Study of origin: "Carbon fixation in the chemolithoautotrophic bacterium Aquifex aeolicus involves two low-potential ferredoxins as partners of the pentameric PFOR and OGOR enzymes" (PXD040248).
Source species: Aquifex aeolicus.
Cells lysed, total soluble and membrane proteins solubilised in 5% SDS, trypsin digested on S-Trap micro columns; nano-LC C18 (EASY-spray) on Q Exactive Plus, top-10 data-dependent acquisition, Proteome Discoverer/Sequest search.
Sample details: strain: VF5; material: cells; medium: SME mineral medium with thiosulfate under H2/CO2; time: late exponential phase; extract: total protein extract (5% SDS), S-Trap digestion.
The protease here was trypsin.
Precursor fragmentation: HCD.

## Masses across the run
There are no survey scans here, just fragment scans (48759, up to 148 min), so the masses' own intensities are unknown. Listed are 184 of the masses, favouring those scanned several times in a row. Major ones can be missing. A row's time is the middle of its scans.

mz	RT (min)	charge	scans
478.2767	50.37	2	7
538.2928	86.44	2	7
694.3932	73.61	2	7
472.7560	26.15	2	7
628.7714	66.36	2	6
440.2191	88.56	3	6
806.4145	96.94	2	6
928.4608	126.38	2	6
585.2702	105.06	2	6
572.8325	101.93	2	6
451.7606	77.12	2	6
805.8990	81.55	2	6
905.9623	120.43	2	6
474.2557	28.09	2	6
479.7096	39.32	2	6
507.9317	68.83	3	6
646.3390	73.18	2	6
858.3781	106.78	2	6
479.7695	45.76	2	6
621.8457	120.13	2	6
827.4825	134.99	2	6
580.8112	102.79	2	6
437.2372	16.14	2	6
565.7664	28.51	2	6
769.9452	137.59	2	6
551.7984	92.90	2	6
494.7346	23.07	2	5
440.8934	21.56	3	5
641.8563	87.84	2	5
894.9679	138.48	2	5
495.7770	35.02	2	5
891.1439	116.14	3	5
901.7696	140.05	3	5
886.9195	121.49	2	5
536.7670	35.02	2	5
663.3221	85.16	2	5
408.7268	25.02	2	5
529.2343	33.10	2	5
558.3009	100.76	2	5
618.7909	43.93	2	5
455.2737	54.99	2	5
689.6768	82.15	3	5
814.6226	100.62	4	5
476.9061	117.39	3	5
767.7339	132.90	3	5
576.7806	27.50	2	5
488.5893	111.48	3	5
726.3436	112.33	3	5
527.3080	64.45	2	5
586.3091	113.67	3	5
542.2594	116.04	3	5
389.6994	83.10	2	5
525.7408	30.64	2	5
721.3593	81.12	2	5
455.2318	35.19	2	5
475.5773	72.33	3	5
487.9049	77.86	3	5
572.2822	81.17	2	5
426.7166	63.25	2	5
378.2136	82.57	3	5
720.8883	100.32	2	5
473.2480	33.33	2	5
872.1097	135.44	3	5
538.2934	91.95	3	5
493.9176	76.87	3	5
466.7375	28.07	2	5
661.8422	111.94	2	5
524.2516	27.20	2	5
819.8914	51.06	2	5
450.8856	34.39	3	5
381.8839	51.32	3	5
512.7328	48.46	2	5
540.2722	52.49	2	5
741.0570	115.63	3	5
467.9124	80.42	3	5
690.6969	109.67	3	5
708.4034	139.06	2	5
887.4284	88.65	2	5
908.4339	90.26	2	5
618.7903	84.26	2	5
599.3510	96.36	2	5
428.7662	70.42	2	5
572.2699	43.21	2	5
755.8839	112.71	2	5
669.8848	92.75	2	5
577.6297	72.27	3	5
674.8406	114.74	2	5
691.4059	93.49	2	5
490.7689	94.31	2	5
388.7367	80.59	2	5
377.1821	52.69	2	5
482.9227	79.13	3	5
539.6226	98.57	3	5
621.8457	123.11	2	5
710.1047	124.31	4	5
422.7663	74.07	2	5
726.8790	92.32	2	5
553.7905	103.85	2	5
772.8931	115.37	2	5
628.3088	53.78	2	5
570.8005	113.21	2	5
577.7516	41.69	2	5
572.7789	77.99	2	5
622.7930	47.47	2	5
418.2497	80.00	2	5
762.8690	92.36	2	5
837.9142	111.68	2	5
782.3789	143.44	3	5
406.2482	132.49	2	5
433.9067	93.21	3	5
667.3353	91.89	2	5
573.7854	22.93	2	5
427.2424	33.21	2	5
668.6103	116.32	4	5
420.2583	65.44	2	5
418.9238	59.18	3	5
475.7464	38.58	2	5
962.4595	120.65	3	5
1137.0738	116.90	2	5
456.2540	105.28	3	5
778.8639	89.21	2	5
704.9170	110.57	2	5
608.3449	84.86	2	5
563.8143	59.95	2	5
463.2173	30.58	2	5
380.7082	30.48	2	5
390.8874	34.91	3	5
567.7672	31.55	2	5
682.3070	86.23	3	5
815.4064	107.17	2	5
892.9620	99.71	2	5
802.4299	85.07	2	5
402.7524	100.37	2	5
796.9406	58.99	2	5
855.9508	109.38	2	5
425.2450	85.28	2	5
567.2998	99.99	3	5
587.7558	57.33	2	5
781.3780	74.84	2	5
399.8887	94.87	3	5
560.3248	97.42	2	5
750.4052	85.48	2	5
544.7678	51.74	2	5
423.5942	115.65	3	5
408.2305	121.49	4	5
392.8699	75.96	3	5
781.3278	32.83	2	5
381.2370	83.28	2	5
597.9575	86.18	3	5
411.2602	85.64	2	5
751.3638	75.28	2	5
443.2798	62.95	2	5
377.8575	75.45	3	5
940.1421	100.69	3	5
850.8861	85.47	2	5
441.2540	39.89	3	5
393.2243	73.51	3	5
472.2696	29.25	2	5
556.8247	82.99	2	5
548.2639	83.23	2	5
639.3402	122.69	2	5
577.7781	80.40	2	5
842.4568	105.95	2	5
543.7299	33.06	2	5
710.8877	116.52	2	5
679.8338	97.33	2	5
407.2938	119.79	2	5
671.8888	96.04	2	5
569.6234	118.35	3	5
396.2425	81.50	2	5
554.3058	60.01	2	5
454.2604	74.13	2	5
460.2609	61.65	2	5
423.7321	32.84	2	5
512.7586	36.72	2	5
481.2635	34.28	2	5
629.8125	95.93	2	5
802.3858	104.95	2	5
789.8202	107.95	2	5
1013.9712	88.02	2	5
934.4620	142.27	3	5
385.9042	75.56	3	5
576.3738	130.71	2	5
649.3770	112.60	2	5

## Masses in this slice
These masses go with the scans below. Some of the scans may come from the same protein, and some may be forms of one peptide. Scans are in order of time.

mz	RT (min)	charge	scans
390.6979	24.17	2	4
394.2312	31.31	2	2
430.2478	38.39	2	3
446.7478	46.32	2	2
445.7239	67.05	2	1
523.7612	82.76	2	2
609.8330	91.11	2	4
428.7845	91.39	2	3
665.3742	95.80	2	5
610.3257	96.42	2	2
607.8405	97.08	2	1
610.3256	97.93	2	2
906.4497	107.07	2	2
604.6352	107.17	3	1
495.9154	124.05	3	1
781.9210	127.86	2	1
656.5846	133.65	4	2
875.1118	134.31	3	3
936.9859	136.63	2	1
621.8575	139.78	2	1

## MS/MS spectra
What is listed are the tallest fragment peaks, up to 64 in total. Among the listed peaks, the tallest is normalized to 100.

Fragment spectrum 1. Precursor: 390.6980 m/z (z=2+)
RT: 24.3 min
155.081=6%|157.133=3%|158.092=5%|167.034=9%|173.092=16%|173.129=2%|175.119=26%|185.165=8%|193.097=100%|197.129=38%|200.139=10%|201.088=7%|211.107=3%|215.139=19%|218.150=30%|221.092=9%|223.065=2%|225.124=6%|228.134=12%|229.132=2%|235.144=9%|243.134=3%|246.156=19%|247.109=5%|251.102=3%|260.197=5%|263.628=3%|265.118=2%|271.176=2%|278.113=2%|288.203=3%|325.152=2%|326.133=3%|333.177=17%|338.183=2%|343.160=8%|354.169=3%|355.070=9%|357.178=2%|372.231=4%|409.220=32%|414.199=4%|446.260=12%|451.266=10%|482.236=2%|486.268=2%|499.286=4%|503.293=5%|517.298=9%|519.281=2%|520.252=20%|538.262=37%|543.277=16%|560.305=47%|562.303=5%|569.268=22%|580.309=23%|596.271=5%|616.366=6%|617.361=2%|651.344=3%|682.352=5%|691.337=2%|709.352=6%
Labelled peaks:
218.150,y2
333.177,y3
446.260,y4
560.305,y5
221.092,b2
200.139,y2-H2O
543.277,y5-NH3
193.097,a2
343.160,int(NLD)
414.199,int(NLDA)
Putative peptide: GYNLDAK (prob. 99%)
From: 5-methylthioadenosine/S-adenosylhomocysteine deaminase (mtaD, O66851)

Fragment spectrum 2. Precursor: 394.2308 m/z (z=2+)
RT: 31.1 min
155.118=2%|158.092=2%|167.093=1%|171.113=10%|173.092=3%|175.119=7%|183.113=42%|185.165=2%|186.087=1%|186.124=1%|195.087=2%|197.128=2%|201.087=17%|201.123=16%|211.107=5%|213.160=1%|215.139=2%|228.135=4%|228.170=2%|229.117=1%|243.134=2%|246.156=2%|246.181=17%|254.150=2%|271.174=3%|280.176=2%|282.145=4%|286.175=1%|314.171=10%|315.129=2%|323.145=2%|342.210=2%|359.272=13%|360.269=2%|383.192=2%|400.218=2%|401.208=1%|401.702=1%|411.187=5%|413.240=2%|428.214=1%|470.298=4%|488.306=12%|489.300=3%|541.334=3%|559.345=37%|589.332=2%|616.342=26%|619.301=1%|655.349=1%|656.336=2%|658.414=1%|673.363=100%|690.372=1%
Labelled peaks:
246.181,y2
488.306,y4
559.345,y5
280.176,y5++
658.414,y6
229.117,b2
228.170,y2-H2O
470.298,y4-H2O
541.334,y5-H2O
271.174,y5-H2O++
211.107,b2-H2O
282.145,b3-H2O
411.187,b4-H2O
201.123,a2
314.171,int(AEI)
413.240,int(VAEI)
Putative peptide: EVAEIVK (prob. 50%); EVAELVK (prob. 50%)
The sequence fits with Ile and with Leu.
From: ATP synthase gamma chain (atpG, O67829) (or a close relative)
Likely co-fragmented peptide: IGGAELAR/2 at m/z 393.73, with b2 171.113, y1 175.119, b3 228.135, y2 246.156, b5 428.214, y6 616.342, y7 673.363

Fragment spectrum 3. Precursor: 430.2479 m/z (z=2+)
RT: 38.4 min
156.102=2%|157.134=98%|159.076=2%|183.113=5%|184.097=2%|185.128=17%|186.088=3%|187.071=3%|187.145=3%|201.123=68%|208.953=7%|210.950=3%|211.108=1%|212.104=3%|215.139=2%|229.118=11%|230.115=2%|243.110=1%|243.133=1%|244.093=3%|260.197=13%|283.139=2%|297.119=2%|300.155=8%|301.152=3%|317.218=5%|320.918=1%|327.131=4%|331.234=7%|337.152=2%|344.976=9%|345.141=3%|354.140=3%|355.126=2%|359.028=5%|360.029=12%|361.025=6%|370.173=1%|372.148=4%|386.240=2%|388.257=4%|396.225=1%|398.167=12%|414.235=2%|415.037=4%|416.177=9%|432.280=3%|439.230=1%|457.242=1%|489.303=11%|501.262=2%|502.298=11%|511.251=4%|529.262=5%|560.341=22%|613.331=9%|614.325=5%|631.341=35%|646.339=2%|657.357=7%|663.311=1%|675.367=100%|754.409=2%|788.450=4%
Labelled peaks:
260.197,y2
331.234,y3
432.280,y4
489.303,y5
560.341,y6
675.367,y7
788.450,y8
185.128,b2
300.155,b3
529.262,b6
657.357,y7-H2O
511.251,b6-H2O
157.134,a2
159.076,int(GT)
187.071,int(DA)
212.104,int(AGT-H2O)
230.115,int(AGT)
244.093,int(DAG)
301.152,int(AGTA)
345.141,int(DAGT)
Putative peptide: AIDAGTALK (prob. 99%)
From: 5-methylthioadenosine/S-adenosylhomocysteine deaminase (mtaD, O66851)
Likely co-fragmented peptide: DLENAGIK/2 at m/z 430.23, with b2 229.118, y3 317.218, y4 388.257, y5 502.298, y6 631.341

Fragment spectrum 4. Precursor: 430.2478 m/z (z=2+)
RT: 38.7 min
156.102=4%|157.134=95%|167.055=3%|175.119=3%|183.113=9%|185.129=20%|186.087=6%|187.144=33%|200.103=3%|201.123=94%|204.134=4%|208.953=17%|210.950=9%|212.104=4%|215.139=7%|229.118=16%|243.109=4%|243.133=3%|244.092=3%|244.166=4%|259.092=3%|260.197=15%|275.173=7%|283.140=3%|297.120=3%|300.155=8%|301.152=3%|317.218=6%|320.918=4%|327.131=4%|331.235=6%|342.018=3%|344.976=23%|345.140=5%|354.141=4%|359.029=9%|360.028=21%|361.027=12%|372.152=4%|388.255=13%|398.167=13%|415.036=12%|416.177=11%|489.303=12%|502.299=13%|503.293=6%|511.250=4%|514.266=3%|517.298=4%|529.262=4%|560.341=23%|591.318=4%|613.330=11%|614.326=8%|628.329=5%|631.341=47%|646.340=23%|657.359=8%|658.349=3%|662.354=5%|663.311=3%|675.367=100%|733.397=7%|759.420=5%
Same precursor as scan 3 and at about the same time. The peaks in common include scan 3's b2, b3, b6, y2, y3, y5, y6 and y7.
Labelled peaks:
260.197,y2
331.235,y3
489.303,y5
560.341,y6
675.367,y7
185.129,b2
300.155,b3
529.262,b6
657.359,y7-H2O
511.250,b6-H2O
157.134,a2
244.092,int(DAG)
301.152,int(AGTA)
345.140,int(DAGT)
Putative peptide: AIDAGTALK (prob. 99%)
From: 5-methylthioadenosine/S-adenosylhomocysteine deaminase (mtaD, O66851)

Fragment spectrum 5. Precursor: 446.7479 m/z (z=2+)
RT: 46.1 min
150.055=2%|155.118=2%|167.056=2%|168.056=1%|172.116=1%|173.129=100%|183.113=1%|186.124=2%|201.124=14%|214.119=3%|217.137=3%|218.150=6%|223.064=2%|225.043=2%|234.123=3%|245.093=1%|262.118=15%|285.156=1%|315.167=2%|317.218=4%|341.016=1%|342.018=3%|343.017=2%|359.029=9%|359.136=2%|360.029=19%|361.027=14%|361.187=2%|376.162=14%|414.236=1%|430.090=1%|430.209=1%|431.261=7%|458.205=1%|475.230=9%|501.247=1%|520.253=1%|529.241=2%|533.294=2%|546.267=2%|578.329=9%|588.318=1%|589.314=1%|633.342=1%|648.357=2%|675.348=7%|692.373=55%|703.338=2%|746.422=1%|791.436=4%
Labelled peaks:
218.150,y2
317.218,y3
431.261,y4
578.329,y5
692.373,y6
791.436,y7
201.124,b2
315.167,b3
675.348,b6
414.236,y4-NH3
183.113,b2-H2O
173.129,a2
186.124,int(VN-CO)
214.119,int(VN)
234.123,int(NF-CO)
262.118,int(NF)
285.156,int(NVA)
361.187,int(VNF)
376.162,int(NFN)
475.230,int(VNFN)
Putative peptide: TVNFNVAK (prob. 99%)
From: ATP synthase gamma chain (atpG, O67829)

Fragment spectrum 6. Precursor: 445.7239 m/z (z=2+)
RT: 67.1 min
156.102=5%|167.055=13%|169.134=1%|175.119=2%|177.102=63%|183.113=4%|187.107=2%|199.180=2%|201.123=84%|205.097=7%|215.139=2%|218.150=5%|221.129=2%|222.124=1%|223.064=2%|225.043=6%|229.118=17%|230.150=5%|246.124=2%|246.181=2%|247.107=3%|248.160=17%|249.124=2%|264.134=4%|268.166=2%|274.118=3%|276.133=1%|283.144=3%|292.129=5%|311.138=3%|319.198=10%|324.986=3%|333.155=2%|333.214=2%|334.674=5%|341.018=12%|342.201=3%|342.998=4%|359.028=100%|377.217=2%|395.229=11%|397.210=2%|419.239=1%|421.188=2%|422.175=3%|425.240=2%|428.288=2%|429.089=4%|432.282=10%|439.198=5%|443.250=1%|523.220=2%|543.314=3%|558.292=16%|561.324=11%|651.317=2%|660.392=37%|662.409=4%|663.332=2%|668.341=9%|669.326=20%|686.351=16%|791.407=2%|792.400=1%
Labelled peaks:
248.160,y2
395.229,y3
558.292,y4
686.351,y5
205.097,b2
333.155,b3
230.150,y2-H2O
377.217,y3-H2O
668.341,y5-H2O
669.326,y5-NH3
334.674,y5-H2O++
177.102,a2
439.198,int(FQY)
Putative peptide: GFQYFTK (prob. 99%)
From: ATP synthase gamma chain (atpG, O67829)
Likely co-fragmented peptide: DIVELTAK/2 at m/z 444.76, with y2 218.150, b2 229.118, y3 319.198, y4 432.282, y5 561.324, y6 660.392

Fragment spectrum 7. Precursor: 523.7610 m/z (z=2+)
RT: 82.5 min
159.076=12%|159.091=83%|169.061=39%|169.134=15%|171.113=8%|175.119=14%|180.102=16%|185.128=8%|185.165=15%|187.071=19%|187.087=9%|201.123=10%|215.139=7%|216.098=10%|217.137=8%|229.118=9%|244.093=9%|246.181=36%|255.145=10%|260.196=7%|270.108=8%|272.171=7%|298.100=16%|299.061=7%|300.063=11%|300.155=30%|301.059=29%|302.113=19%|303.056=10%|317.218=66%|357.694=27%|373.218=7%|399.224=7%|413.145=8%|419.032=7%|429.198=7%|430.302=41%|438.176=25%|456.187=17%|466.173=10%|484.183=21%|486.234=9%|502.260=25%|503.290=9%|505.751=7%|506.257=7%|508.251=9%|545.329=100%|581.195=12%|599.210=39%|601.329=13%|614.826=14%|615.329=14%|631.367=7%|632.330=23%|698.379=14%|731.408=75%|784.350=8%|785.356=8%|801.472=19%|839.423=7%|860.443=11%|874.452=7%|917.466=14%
Labelled peaks:
246.181,y2
317.218,y3
430.302,y4
545.329,y5
731.408,y6
860.443,y7
917.466,y8
187.071,b2
357.694,y6-NH3++
169.061,b2-H2O
298.100,b3-H2O
484.183,b4-H2O
599.210,b5-H2O
159.076,a2
171.113,int(AV)
185.128,int(IA)
201.123,int(DI-CO)
229.118,int(DI)
300.155,int(DIA)
302.113,int(WD)
399.224,int(DIAV)
486.234,int(WDIA)
159.091,imm(W)
Putative peptide: EGEWDIAVK (prob. 99%)
From: 5-methylthioadenosine/S-adenosylhomocysteine deaminase (mtaD, O66851)

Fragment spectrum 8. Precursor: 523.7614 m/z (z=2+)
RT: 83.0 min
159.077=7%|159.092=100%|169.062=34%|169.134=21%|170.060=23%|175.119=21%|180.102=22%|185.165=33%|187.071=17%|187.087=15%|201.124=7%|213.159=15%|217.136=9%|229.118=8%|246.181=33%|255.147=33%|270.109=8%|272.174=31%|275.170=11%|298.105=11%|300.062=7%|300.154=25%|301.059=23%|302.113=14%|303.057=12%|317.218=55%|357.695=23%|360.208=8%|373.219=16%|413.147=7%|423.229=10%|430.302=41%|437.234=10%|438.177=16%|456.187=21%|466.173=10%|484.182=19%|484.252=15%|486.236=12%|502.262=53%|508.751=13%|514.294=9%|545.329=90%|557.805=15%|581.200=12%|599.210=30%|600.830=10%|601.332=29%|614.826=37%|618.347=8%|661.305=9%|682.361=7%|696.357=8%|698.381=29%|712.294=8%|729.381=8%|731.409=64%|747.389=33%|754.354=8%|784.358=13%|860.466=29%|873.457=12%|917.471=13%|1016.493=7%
Same precursor as scan 7 and at about the same time. Recurring here: scan 7's b2, y2, y3, y4, y5, y6 and y8.
Labelled peaks:
246.181,y2
317.218,y3
430.302,y4
545.329,y5
731.409,y6
917.471,y8
187.071,b2
357.695,y6-NH3++
169.062,b2-H2O
298.105,b3-H2O
484.182,b4-H2O
599.210,b5-H2O
712.294,b6-H2O
159.077,a2
201.124,int(DI-CO)
229.118,int(DI)
300.154,int(DIA)
302.113,int(WD)
486.236,int(WDIA)
159.092,imm(W)
Putative peptide: EGEWDIAVK (prob. 99%)
From: 5-methylthioadenosine/S-adenosylhomocysteine deaminase (mtaD, O66851)
Likely co-fragmented peptide: WLEETLGAK/2 at m/z 523.78, with y3 275.170, y6 618.347, y7 747.389, y8 860.466

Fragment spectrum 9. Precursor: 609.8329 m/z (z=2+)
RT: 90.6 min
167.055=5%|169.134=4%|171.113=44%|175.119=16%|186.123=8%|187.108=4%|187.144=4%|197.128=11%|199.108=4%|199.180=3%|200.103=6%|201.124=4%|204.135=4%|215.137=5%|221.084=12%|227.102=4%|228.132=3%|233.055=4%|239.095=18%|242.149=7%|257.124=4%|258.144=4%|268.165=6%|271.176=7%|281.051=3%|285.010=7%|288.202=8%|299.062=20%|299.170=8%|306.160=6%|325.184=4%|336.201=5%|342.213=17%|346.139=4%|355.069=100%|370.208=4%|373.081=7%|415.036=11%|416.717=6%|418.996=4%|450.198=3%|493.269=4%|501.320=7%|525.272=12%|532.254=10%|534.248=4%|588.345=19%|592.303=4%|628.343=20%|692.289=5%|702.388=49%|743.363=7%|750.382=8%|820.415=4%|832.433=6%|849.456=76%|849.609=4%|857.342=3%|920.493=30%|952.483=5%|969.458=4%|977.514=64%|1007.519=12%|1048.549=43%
Labelled peaks:
175.119,y1
288.202,y2
588.345,y5
702.388,y6
849.456,y7
920.493,y8
977.514,y9
1048.549,y10
171.113,b2
242.149,b3
299.170,b4
370.208,b5
271.176,y2-NH3
832.433,y7-NH3
416.717,y7-NH3++
342.213,a5
200.103,int(AGA)
Putative peptide: GLAGAFNSNVIR (prob. 99%)
From: ATP synthase gamma chain (atpG, O67829)

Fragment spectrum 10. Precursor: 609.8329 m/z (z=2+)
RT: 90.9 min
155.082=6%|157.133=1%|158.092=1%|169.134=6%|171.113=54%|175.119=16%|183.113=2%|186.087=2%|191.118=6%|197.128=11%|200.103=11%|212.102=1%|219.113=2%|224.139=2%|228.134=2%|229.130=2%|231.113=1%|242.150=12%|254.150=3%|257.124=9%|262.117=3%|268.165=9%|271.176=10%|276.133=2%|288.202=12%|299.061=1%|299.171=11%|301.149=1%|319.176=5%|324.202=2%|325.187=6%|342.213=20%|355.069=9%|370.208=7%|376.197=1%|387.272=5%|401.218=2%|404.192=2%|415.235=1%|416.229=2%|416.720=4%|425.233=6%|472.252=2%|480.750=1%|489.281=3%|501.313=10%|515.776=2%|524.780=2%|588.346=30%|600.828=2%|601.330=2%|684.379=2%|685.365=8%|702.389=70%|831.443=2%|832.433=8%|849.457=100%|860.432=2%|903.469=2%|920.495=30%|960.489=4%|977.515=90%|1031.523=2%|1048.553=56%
Same precursor as scan 9 and at about the same time. Shared peaks include that scan's y1, y2, y5, y6, y7, y8, y9 and y10.
Labelled peaks:
175.119,y1
288.202,y2
387.272,y3
501.313,y4
588.346,y5
702.389,y6
849.457,y7
425.233,y7++
920.495,y8
977.515,y9
1048.553,y10
524.780,y10++
171.113,b2
242.150,b3
299.171,b4
370.208,b5
158.092,y1-NH3
271.176,y2-NH3
684.379,y6-H2O
685.365,y6-NH3
831.443,y7-H2O
832.433,y7-NH3
416.229,y7-H2O++
416.720,y7-NH3++
903.469,y8-NH3
960.489,y9-NH3
480.750,y9-NH3++
1031.523,y10-NH3
515.776,y10-H2O++
224.139,b3-H2O
342.213,a5
600.828,precursor-H2O++
191.118,int(AF-CO)
200.103,int(AGA)
219.113,int(AF)
262.117,int(FN)
276.133,int(GAF)
301.149,int(SNV)
601.330,precursor-H2O++ 13C
Putative peptide: GLAGAFNSNVIR (prob. 99%)
From: ATP synthase gamma chain (atpG, O67829)

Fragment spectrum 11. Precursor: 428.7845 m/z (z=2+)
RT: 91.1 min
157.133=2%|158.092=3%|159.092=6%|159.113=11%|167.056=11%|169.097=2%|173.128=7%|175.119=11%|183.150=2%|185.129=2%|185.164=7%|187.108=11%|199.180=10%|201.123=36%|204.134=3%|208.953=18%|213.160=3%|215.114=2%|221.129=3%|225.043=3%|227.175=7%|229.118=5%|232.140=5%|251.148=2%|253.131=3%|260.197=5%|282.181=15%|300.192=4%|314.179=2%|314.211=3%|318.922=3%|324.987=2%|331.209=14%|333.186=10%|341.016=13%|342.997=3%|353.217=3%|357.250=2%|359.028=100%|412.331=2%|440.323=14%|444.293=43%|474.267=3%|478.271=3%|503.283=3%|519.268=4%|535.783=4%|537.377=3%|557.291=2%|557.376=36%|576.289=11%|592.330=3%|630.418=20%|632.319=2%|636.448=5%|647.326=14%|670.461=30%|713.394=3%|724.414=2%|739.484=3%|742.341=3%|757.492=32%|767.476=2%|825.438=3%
Labelled peaks:
175.119,y1
232.140,y2
331.209,y3
444.293,y4
557.376,y5
670.461,y6
757.492,y7
187.108,b2
300.192,b3
158.092,y1-NH3
215.114,y2-NH3
314.179,y3-NH3
739.484,y7-H2O
169.097,b2-H2O
282.181,b3-H2O
159.113,a2
Putative peptide: VSLILVGR (prob. 99%)
From: ATP synthase gamma chain (atpG, O67829)

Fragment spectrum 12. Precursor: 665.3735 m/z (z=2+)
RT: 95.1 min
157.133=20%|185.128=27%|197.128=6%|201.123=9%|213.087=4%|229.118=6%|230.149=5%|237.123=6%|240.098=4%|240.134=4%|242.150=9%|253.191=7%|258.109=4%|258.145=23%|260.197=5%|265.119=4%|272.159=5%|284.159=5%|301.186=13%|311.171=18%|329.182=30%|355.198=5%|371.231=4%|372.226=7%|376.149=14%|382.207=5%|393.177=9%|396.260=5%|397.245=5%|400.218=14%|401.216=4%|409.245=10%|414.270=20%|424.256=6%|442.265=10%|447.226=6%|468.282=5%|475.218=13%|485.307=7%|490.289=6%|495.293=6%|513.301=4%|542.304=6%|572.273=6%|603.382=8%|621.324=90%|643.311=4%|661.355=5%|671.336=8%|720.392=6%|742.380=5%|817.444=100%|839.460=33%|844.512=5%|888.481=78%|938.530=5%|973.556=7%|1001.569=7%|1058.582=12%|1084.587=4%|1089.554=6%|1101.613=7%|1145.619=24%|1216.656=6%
Labelled peaks:
409.245,y3
621.324,y5
720.392,y6
817.444,y7
888.481,y8
1001.569,y9
1058.582,y10
1145.619,y11
1216.656,y12
185.128,b2
272.159,b3
329.182,b4
442.265,b5
513.301,b6
400.218,y7-H2O++
311.171,b4-H2O
424.256,b5-H2O
495.293,b6-H2O
157.133,a2
301.186,a4
414.270,a5
485.307,a6
197.128,int(PV)
213.087,int(PD)
240.134,int(SGI-H2O)
242.150,int(GIA)
258.145,int(SGI)
376.149,int(PDY)
475.218,int(VPDY)
572.273,int(PVPDY)
671.336,int(PVPDYV)
Putative peptide: LASGIAPVPDYVK (prob. 99%)
From: 5-methylthioadenosine/S-adenosylhomocysteine deaminase (mtaD, O66851)

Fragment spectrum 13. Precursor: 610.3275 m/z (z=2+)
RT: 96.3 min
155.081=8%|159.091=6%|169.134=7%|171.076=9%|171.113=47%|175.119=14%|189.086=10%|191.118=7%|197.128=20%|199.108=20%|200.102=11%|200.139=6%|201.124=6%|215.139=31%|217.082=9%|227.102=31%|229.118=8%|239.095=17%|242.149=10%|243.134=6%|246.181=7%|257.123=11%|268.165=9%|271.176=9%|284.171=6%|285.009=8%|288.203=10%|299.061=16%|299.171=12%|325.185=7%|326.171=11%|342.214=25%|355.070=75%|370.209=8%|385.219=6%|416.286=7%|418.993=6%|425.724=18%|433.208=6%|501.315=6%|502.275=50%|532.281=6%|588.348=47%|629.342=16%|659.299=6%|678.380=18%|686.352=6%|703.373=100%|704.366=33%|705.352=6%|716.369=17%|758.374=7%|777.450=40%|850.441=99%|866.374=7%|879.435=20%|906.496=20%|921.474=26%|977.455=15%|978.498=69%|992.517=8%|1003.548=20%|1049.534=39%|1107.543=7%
Relative to scan 9, the neutral mass is about 0.99 Da heavier. The peaks in common include scan 9's b2, b3, b4, b5, y1, y2 and y5. Moved by the same mass: that scan's y6 to 703.373, y7 to 850.441, y8 to 921.474, y9 to 978.498, y10 to 1049.534.
Labelled peaks:
175.119,y1
288.203,y2
501.315,y4
588.348,y5
703.373,y6
850.441,y7
425.724,y7++
921.474,y8
978.498,y9
1049.534,y10
171.113,b2
242.149,b3
299.171,b4
370.209,b5
271.176,y2-NH3
686.352,y6-NH3
342.214,a5
200.102,int(AGA)
Putative peptide: GLAGAFN[Deamidated]SNVIR (prob. 99%)
From: ATP synthase gamma chain (atpG, O67829)

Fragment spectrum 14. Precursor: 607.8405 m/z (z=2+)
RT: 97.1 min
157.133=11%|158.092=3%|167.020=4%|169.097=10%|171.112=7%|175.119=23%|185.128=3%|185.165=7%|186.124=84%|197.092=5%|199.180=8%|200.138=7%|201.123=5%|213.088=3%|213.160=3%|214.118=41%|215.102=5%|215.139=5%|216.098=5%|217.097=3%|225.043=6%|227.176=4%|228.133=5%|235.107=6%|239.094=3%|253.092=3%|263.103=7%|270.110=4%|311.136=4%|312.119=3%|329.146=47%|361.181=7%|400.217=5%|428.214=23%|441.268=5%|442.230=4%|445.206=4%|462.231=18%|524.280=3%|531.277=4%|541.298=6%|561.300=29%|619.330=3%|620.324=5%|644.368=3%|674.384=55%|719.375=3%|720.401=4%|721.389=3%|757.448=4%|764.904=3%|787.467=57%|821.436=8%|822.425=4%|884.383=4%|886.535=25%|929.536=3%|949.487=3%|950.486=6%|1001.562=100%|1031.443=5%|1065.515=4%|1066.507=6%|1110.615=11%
Labelled peaks:
175.119,y1
361.181,y3
462.231,y4
561.300,y5
674.384,y6
787.467,y7
886.535,y8
1001.562,y9
214.118,b2
329.146,b3
428.214,b4
541.298,b5
158.092,y1-NH3
445.206,y4-NH3
197.092,b2-NH3
311.136,b3-H2O
312.119,b3-NH3
186.124,a2
400.217,a4
185.165,int(VI-CO)
199.180,int(IL-CO)
201.123,int(VT)
213.160,int(VI)
215.102,int(VD)
227.176,int(IL)
441.268,int(DVIL)
Putative peptide: NVDVILVTADR (prob. 99%)
From: ATP synthase gamma chain (atpG, O67829)

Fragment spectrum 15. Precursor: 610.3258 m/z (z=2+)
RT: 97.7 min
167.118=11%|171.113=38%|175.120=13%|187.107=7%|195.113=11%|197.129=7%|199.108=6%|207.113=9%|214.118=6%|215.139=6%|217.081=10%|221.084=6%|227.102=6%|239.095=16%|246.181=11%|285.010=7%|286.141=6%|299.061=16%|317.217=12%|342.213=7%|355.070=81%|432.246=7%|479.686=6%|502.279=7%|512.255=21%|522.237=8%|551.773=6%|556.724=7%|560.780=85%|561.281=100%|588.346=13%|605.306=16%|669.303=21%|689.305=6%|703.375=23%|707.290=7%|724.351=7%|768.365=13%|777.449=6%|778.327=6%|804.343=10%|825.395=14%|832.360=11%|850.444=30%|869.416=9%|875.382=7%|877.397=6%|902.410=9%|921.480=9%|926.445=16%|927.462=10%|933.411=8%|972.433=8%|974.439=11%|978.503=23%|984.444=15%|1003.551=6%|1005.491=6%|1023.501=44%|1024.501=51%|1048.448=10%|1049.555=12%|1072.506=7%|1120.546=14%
The same precursor as scan 13. Recurring here: scan 13's b2, y1, y5, y6, y7, y8 and y9.
Labelled peaks:
175.120,y1
588.346,y5
703.375,y6
850.444,y7
921.480,y8
978.503,y9
171.113,b2
Putative peptide: GLAGAFN[Deamidated]SNVIR (prob. 98%)
From: ATP synthase gamma chain (atpG, O67829)

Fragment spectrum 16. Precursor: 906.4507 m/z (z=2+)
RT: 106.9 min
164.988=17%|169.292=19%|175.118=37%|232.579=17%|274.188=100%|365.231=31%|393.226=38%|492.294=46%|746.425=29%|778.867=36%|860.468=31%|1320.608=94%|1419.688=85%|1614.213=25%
Labelled peaks:
175.118,y1
274.188,y2
746.425,y6
860.468,y7
1320.608,y11
1419.688,y12
778.867,y13++
393.226,b4
492.294,b5
365.231,a4
Putative peptide: LAAHVDTEDNPLFDVR (prob. 90%)
From: ATP synthase gamma chain (atpG, O67829)

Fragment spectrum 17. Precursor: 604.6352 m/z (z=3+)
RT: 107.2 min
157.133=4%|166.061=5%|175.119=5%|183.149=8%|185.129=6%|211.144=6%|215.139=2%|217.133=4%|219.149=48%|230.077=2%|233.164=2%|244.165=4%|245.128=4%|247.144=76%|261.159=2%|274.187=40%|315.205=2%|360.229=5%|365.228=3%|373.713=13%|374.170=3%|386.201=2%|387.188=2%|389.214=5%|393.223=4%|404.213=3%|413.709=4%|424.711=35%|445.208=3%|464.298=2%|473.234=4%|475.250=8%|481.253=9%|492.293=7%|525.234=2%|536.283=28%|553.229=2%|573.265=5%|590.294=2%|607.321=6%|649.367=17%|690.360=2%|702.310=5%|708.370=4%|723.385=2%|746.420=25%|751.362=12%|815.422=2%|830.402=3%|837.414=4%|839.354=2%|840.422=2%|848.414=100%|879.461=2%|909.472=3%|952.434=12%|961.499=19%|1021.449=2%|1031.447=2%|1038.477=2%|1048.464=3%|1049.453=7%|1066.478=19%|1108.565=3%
Same neutral mass as scan 16, at another charge and at about the same time. Shared peaks include that scan's b4, b5, y1, y2 and y6.
Labelled peaks:
175.119,y1
274.187,y2
389.214,y3
536.283,y4
649.367,y5
746.420,y6
373.713,y6++
185.129,b2
393.223,b4
492.293,b5
607.321,b6
708.370,b7
837.414,b8
952.434,b9
1066.478,b10
690.360,b7-H2O
1048.464,b10-H2O
1049.453,b10-NH3
525.234,b10-NH3++
573.265,b11-H2O++
157.133,a2
365.228,a4
464.298,a5
Putative peptide: LAAHVDTEDNPLFDVR (prob. 99%)
From: ATP synthase gamma chain (atpG, O67829)

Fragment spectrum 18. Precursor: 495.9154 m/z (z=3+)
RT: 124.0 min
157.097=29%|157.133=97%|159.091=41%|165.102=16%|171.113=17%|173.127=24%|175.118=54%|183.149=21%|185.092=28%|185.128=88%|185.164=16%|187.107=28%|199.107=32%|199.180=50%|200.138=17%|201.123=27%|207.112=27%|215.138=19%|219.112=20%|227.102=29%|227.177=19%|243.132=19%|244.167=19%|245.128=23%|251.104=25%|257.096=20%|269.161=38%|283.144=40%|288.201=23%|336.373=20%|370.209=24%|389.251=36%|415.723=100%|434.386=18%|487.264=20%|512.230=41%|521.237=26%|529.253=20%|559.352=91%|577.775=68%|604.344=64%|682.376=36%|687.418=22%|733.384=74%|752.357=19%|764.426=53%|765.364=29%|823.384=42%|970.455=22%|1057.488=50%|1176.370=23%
Labelled peaks:
269.161,y2
370.209,y3
752.357,y6
823.384,y7
970.455,y8
1057.488,y9
529.253,y9++
577.775,y10++
185.128,b2
245.128,y4-H2O++
157.133,a2
Putative peptide: IAFPSFANMHTHI (prob. 99%)
From: 5-methylthioadenosine/S-adenosylhomocysteine deaminase (mtaD, O66851)

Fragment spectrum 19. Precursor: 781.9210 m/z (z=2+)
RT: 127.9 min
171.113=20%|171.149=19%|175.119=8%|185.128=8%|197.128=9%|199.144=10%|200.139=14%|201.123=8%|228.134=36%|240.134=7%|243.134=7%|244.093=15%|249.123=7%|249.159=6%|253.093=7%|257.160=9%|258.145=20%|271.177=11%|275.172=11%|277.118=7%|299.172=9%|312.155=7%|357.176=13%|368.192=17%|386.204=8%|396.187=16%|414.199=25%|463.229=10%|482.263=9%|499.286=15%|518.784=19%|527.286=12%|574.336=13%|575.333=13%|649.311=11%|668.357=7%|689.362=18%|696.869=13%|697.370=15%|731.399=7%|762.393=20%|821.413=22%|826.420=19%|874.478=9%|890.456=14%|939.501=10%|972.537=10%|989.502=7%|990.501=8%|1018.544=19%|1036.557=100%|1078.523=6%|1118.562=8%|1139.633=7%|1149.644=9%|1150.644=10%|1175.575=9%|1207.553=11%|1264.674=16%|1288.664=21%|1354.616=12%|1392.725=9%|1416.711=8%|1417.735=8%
Labelled peaks:
275.172,y2
574.336,y4
689.362,y5
826.420,y6
939.501,y7
1036.557,y8
518.784,y8++
1149.644,y9
575.333,y9++
1264.674,y10
668.357,y11++
1392.725,y12
696.869,y12++
171.113,b2
228.134,b3
299.172,b4
414.199,b5
527.286,b6
874.478,b9
989.502,b10
1175.575,b11
1288.664,b12
1416.711,b13
257.160,y2-H2O
258.145,y2-NH3
1018.544,y8-H2O
396.187,b5-H2O
200.139,a3
271.177,a4
386.204,a5
499.286,a6
244.093,int(GAD)
253.093,int(HD)
357.176,int(LGAD)
463.229,int(PLHD)
649.311,int(PLHDW)
762.393,int(PLHDWL)
697.370,y12++ 13C
990.501,b10 13C
1150.644,y9 13C
Putative peptide: GLGADLPLHDWLQK (prob. 99%)
From: 5-methylthioadenosine/S-adenosylhomocysteine deaminase (mtaD, O66851)

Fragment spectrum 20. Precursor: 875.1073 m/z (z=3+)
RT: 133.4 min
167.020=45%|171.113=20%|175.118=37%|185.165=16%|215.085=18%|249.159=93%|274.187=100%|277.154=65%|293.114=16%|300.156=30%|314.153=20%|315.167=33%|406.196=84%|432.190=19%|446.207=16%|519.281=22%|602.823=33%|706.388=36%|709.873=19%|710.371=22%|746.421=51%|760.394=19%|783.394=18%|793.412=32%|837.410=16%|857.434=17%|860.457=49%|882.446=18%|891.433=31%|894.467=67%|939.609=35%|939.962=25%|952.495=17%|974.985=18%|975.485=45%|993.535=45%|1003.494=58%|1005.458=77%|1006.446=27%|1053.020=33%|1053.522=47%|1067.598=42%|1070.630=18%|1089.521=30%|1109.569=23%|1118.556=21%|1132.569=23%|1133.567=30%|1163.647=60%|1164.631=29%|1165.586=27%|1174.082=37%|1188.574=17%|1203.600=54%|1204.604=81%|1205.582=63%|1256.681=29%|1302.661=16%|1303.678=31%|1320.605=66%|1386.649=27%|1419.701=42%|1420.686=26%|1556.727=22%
Relative to scan 16, this peptide measures about 811.41 Da heavier. The peaks in common include scan 16's y1, y2, y6, y7, y11 and y12.
Labelled peaks:
175.118,y1
274.187,y2
746.421,y6
860.457,y7
975.485,y8
1205.582,y10
1320.605,y11
1419.701,y12
1556.727,y13
974.985,y17++
1003.494,y18++
1053.020,y19++
1109.569,y20++
1174.082,y21++
837.410,y22+++
277.154,b2
406.196,b3
519.281,b4
1067.598,b10
602.823,b11++
709.873,b13++
760.394,b14++
882.446,b16++
1188.574,y10-NH3
1165.586,y21-NH3++
249.159,a2
293.114,int(YE)
710.371,b13++ 13C
1053.522,y19++ 13C
Putative peptide: LYELVGHLAAHVDTEDNPLFDVR (prob. 99%)
From: ATP synthase gamma chain (atpG, O67829)

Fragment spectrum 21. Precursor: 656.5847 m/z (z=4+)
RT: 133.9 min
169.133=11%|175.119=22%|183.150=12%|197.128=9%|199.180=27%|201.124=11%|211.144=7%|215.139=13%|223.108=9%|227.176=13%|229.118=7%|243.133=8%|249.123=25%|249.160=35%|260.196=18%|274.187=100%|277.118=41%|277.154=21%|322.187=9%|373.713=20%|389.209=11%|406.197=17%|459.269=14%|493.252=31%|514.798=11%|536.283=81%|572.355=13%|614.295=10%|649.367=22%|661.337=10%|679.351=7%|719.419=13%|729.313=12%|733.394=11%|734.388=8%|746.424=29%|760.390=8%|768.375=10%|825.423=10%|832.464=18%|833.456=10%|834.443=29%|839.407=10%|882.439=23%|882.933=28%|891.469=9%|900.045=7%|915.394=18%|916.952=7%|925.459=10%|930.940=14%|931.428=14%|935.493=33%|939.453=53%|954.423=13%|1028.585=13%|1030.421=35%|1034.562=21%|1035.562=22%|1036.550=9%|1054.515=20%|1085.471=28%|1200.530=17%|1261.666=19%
Same neutral mass as scan 20, in a different charge state. Recurring here: that scan's b2, b3, b16++, y1, y2 and y6.
Labelled peaks:
175.119,y1
274.187,y2
536.283,y4
649.367,y5
746.424,y6
373.713,y6++
277.154,b2
406.197,b3
882.439,b16++
939.453,b17++
930.940,b17-NH3++
249.160,a2
322.187,int(HLA)
882.933,b16++ 13C
Putative peptide: LYELVGHLAAHVDTEDNPLFDVR (prob. 90%)
From: ATP synthase gamma chain (atpG, O67829)

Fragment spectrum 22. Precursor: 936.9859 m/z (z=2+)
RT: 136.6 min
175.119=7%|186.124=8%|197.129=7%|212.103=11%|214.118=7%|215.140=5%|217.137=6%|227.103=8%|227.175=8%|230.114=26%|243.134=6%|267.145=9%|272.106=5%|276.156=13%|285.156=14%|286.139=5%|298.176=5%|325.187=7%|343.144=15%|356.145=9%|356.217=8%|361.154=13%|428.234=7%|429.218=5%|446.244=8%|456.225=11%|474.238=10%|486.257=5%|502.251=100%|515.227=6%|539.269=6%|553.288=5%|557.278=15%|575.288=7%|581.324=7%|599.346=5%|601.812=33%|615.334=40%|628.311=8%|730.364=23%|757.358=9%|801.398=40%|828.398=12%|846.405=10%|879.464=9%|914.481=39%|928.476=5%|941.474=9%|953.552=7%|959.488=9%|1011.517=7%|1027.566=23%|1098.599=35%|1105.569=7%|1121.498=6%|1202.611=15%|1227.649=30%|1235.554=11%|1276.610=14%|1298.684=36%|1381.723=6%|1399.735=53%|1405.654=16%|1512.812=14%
Labelled peaks: none made
Putative peptide: unknown

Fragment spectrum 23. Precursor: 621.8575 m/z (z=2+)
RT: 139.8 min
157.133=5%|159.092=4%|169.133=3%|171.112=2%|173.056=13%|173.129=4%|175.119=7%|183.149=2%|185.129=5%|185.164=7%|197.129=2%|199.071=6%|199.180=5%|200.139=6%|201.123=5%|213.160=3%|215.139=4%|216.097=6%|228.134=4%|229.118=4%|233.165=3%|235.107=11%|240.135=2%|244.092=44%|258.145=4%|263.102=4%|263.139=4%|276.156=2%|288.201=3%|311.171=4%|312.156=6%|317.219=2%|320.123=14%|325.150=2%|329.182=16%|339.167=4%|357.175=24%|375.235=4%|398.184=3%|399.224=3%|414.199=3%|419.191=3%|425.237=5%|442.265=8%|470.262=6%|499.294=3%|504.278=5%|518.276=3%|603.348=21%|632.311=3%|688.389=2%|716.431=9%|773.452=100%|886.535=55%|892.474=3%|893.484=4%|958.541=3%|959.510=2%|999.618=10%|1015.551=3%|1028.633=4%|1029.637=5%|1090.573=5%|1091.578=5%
Labelled peaks:
175.119,y1
288.201,y2
375.235,y3
504.278,y4
603.348,y5
716.431,y6
773.452,y7
886.535,y8
999.618,y9
173.056,b2
244.092,b3
357.175,b4
470.262,b5
339.167,b4-H2O
216.097,a3
329.182,a4
442.265,a5
157.133,int(AL-CO)
171.112,int(LG)
173.129,int(SI-CO)
185.129,int(AL)
185.164,int(IV-CO)
201.123,int(SI)
213.160,int(IV)
229.118,int(VE)
399.224,int(GIVE)
Putative peptide: DGALLGIVESIR (prob. 99%)
From: 5-methylthioadenosine/S-adenosylhomocysteine deaminase (mtaD, O66851)

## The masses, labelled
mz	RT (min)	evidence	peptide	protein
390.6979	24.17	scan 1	GYNLDAK	mtaD
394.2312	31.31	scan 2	EVAEIVK (I or L uncertain)	atpG (or a close relative)
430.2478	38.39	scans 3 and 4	AIDAGTALK	mtaD
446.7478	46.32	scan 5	TVNFNVAK	atpG
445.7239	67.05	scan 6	GFQYFTK	atpG
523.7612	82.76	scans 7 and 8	EGEWDIAVK	mtaD
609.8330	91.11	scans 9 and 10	GLAGAFNSNVIR	atpG
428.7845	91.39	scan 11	VSLILVGR	atpG
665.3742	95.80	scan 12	LASGIAPVPDYVK	mtaD
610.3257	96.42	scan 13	GLAGAFN[Deamidated]SNVIR	atpG
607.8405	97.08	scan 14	NVDVILVTADR	atpG
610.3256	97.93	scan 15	GLAGAFN[Deamidated]SNVIR	atpG
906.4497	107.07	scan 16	LAAHVDTEDNPLFDVR	atpG
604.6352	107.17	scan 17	LAAHVDTEDNPLFDVR	atpG
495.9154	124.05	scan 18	IAFPSFANMHTHI	mtaD
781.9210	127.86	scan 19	GLGADLPLHDWLQK	mtaD
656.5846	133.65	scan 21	LYELVGHLAAHVDTEDNPLFDVR	atpG
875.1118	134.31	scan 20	LYELVGHLAAHVDTEDNPLFDVR	atpG
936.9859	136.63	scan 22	unknown	-
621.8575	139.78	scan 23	DGALLGIVESIR	mtaD

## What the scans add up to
- Scans 1, 3, 4, 7, 8, 12, 18, 19 and 23: 7 peptides of 5-methylthioadenosine/S-adenosylhomocysteine deaminase (mtaD, O66851). These scans cover residues 17-25, 50-62, 69-82, 99-110, 274-286 and 319-334 of its 430 residues.
- Scans 2, 5, 6, 9, 10, 11, 13, 14, 15, 16, 17, 20 and 21: 8 peptides of ATP synthase gamma chain (atpG, O67829). These scans cover residues 51-73, 77-99, 115-122, 124-130 and 146-160 of its 291 residues. 1 of the peptides could also come from a close relative.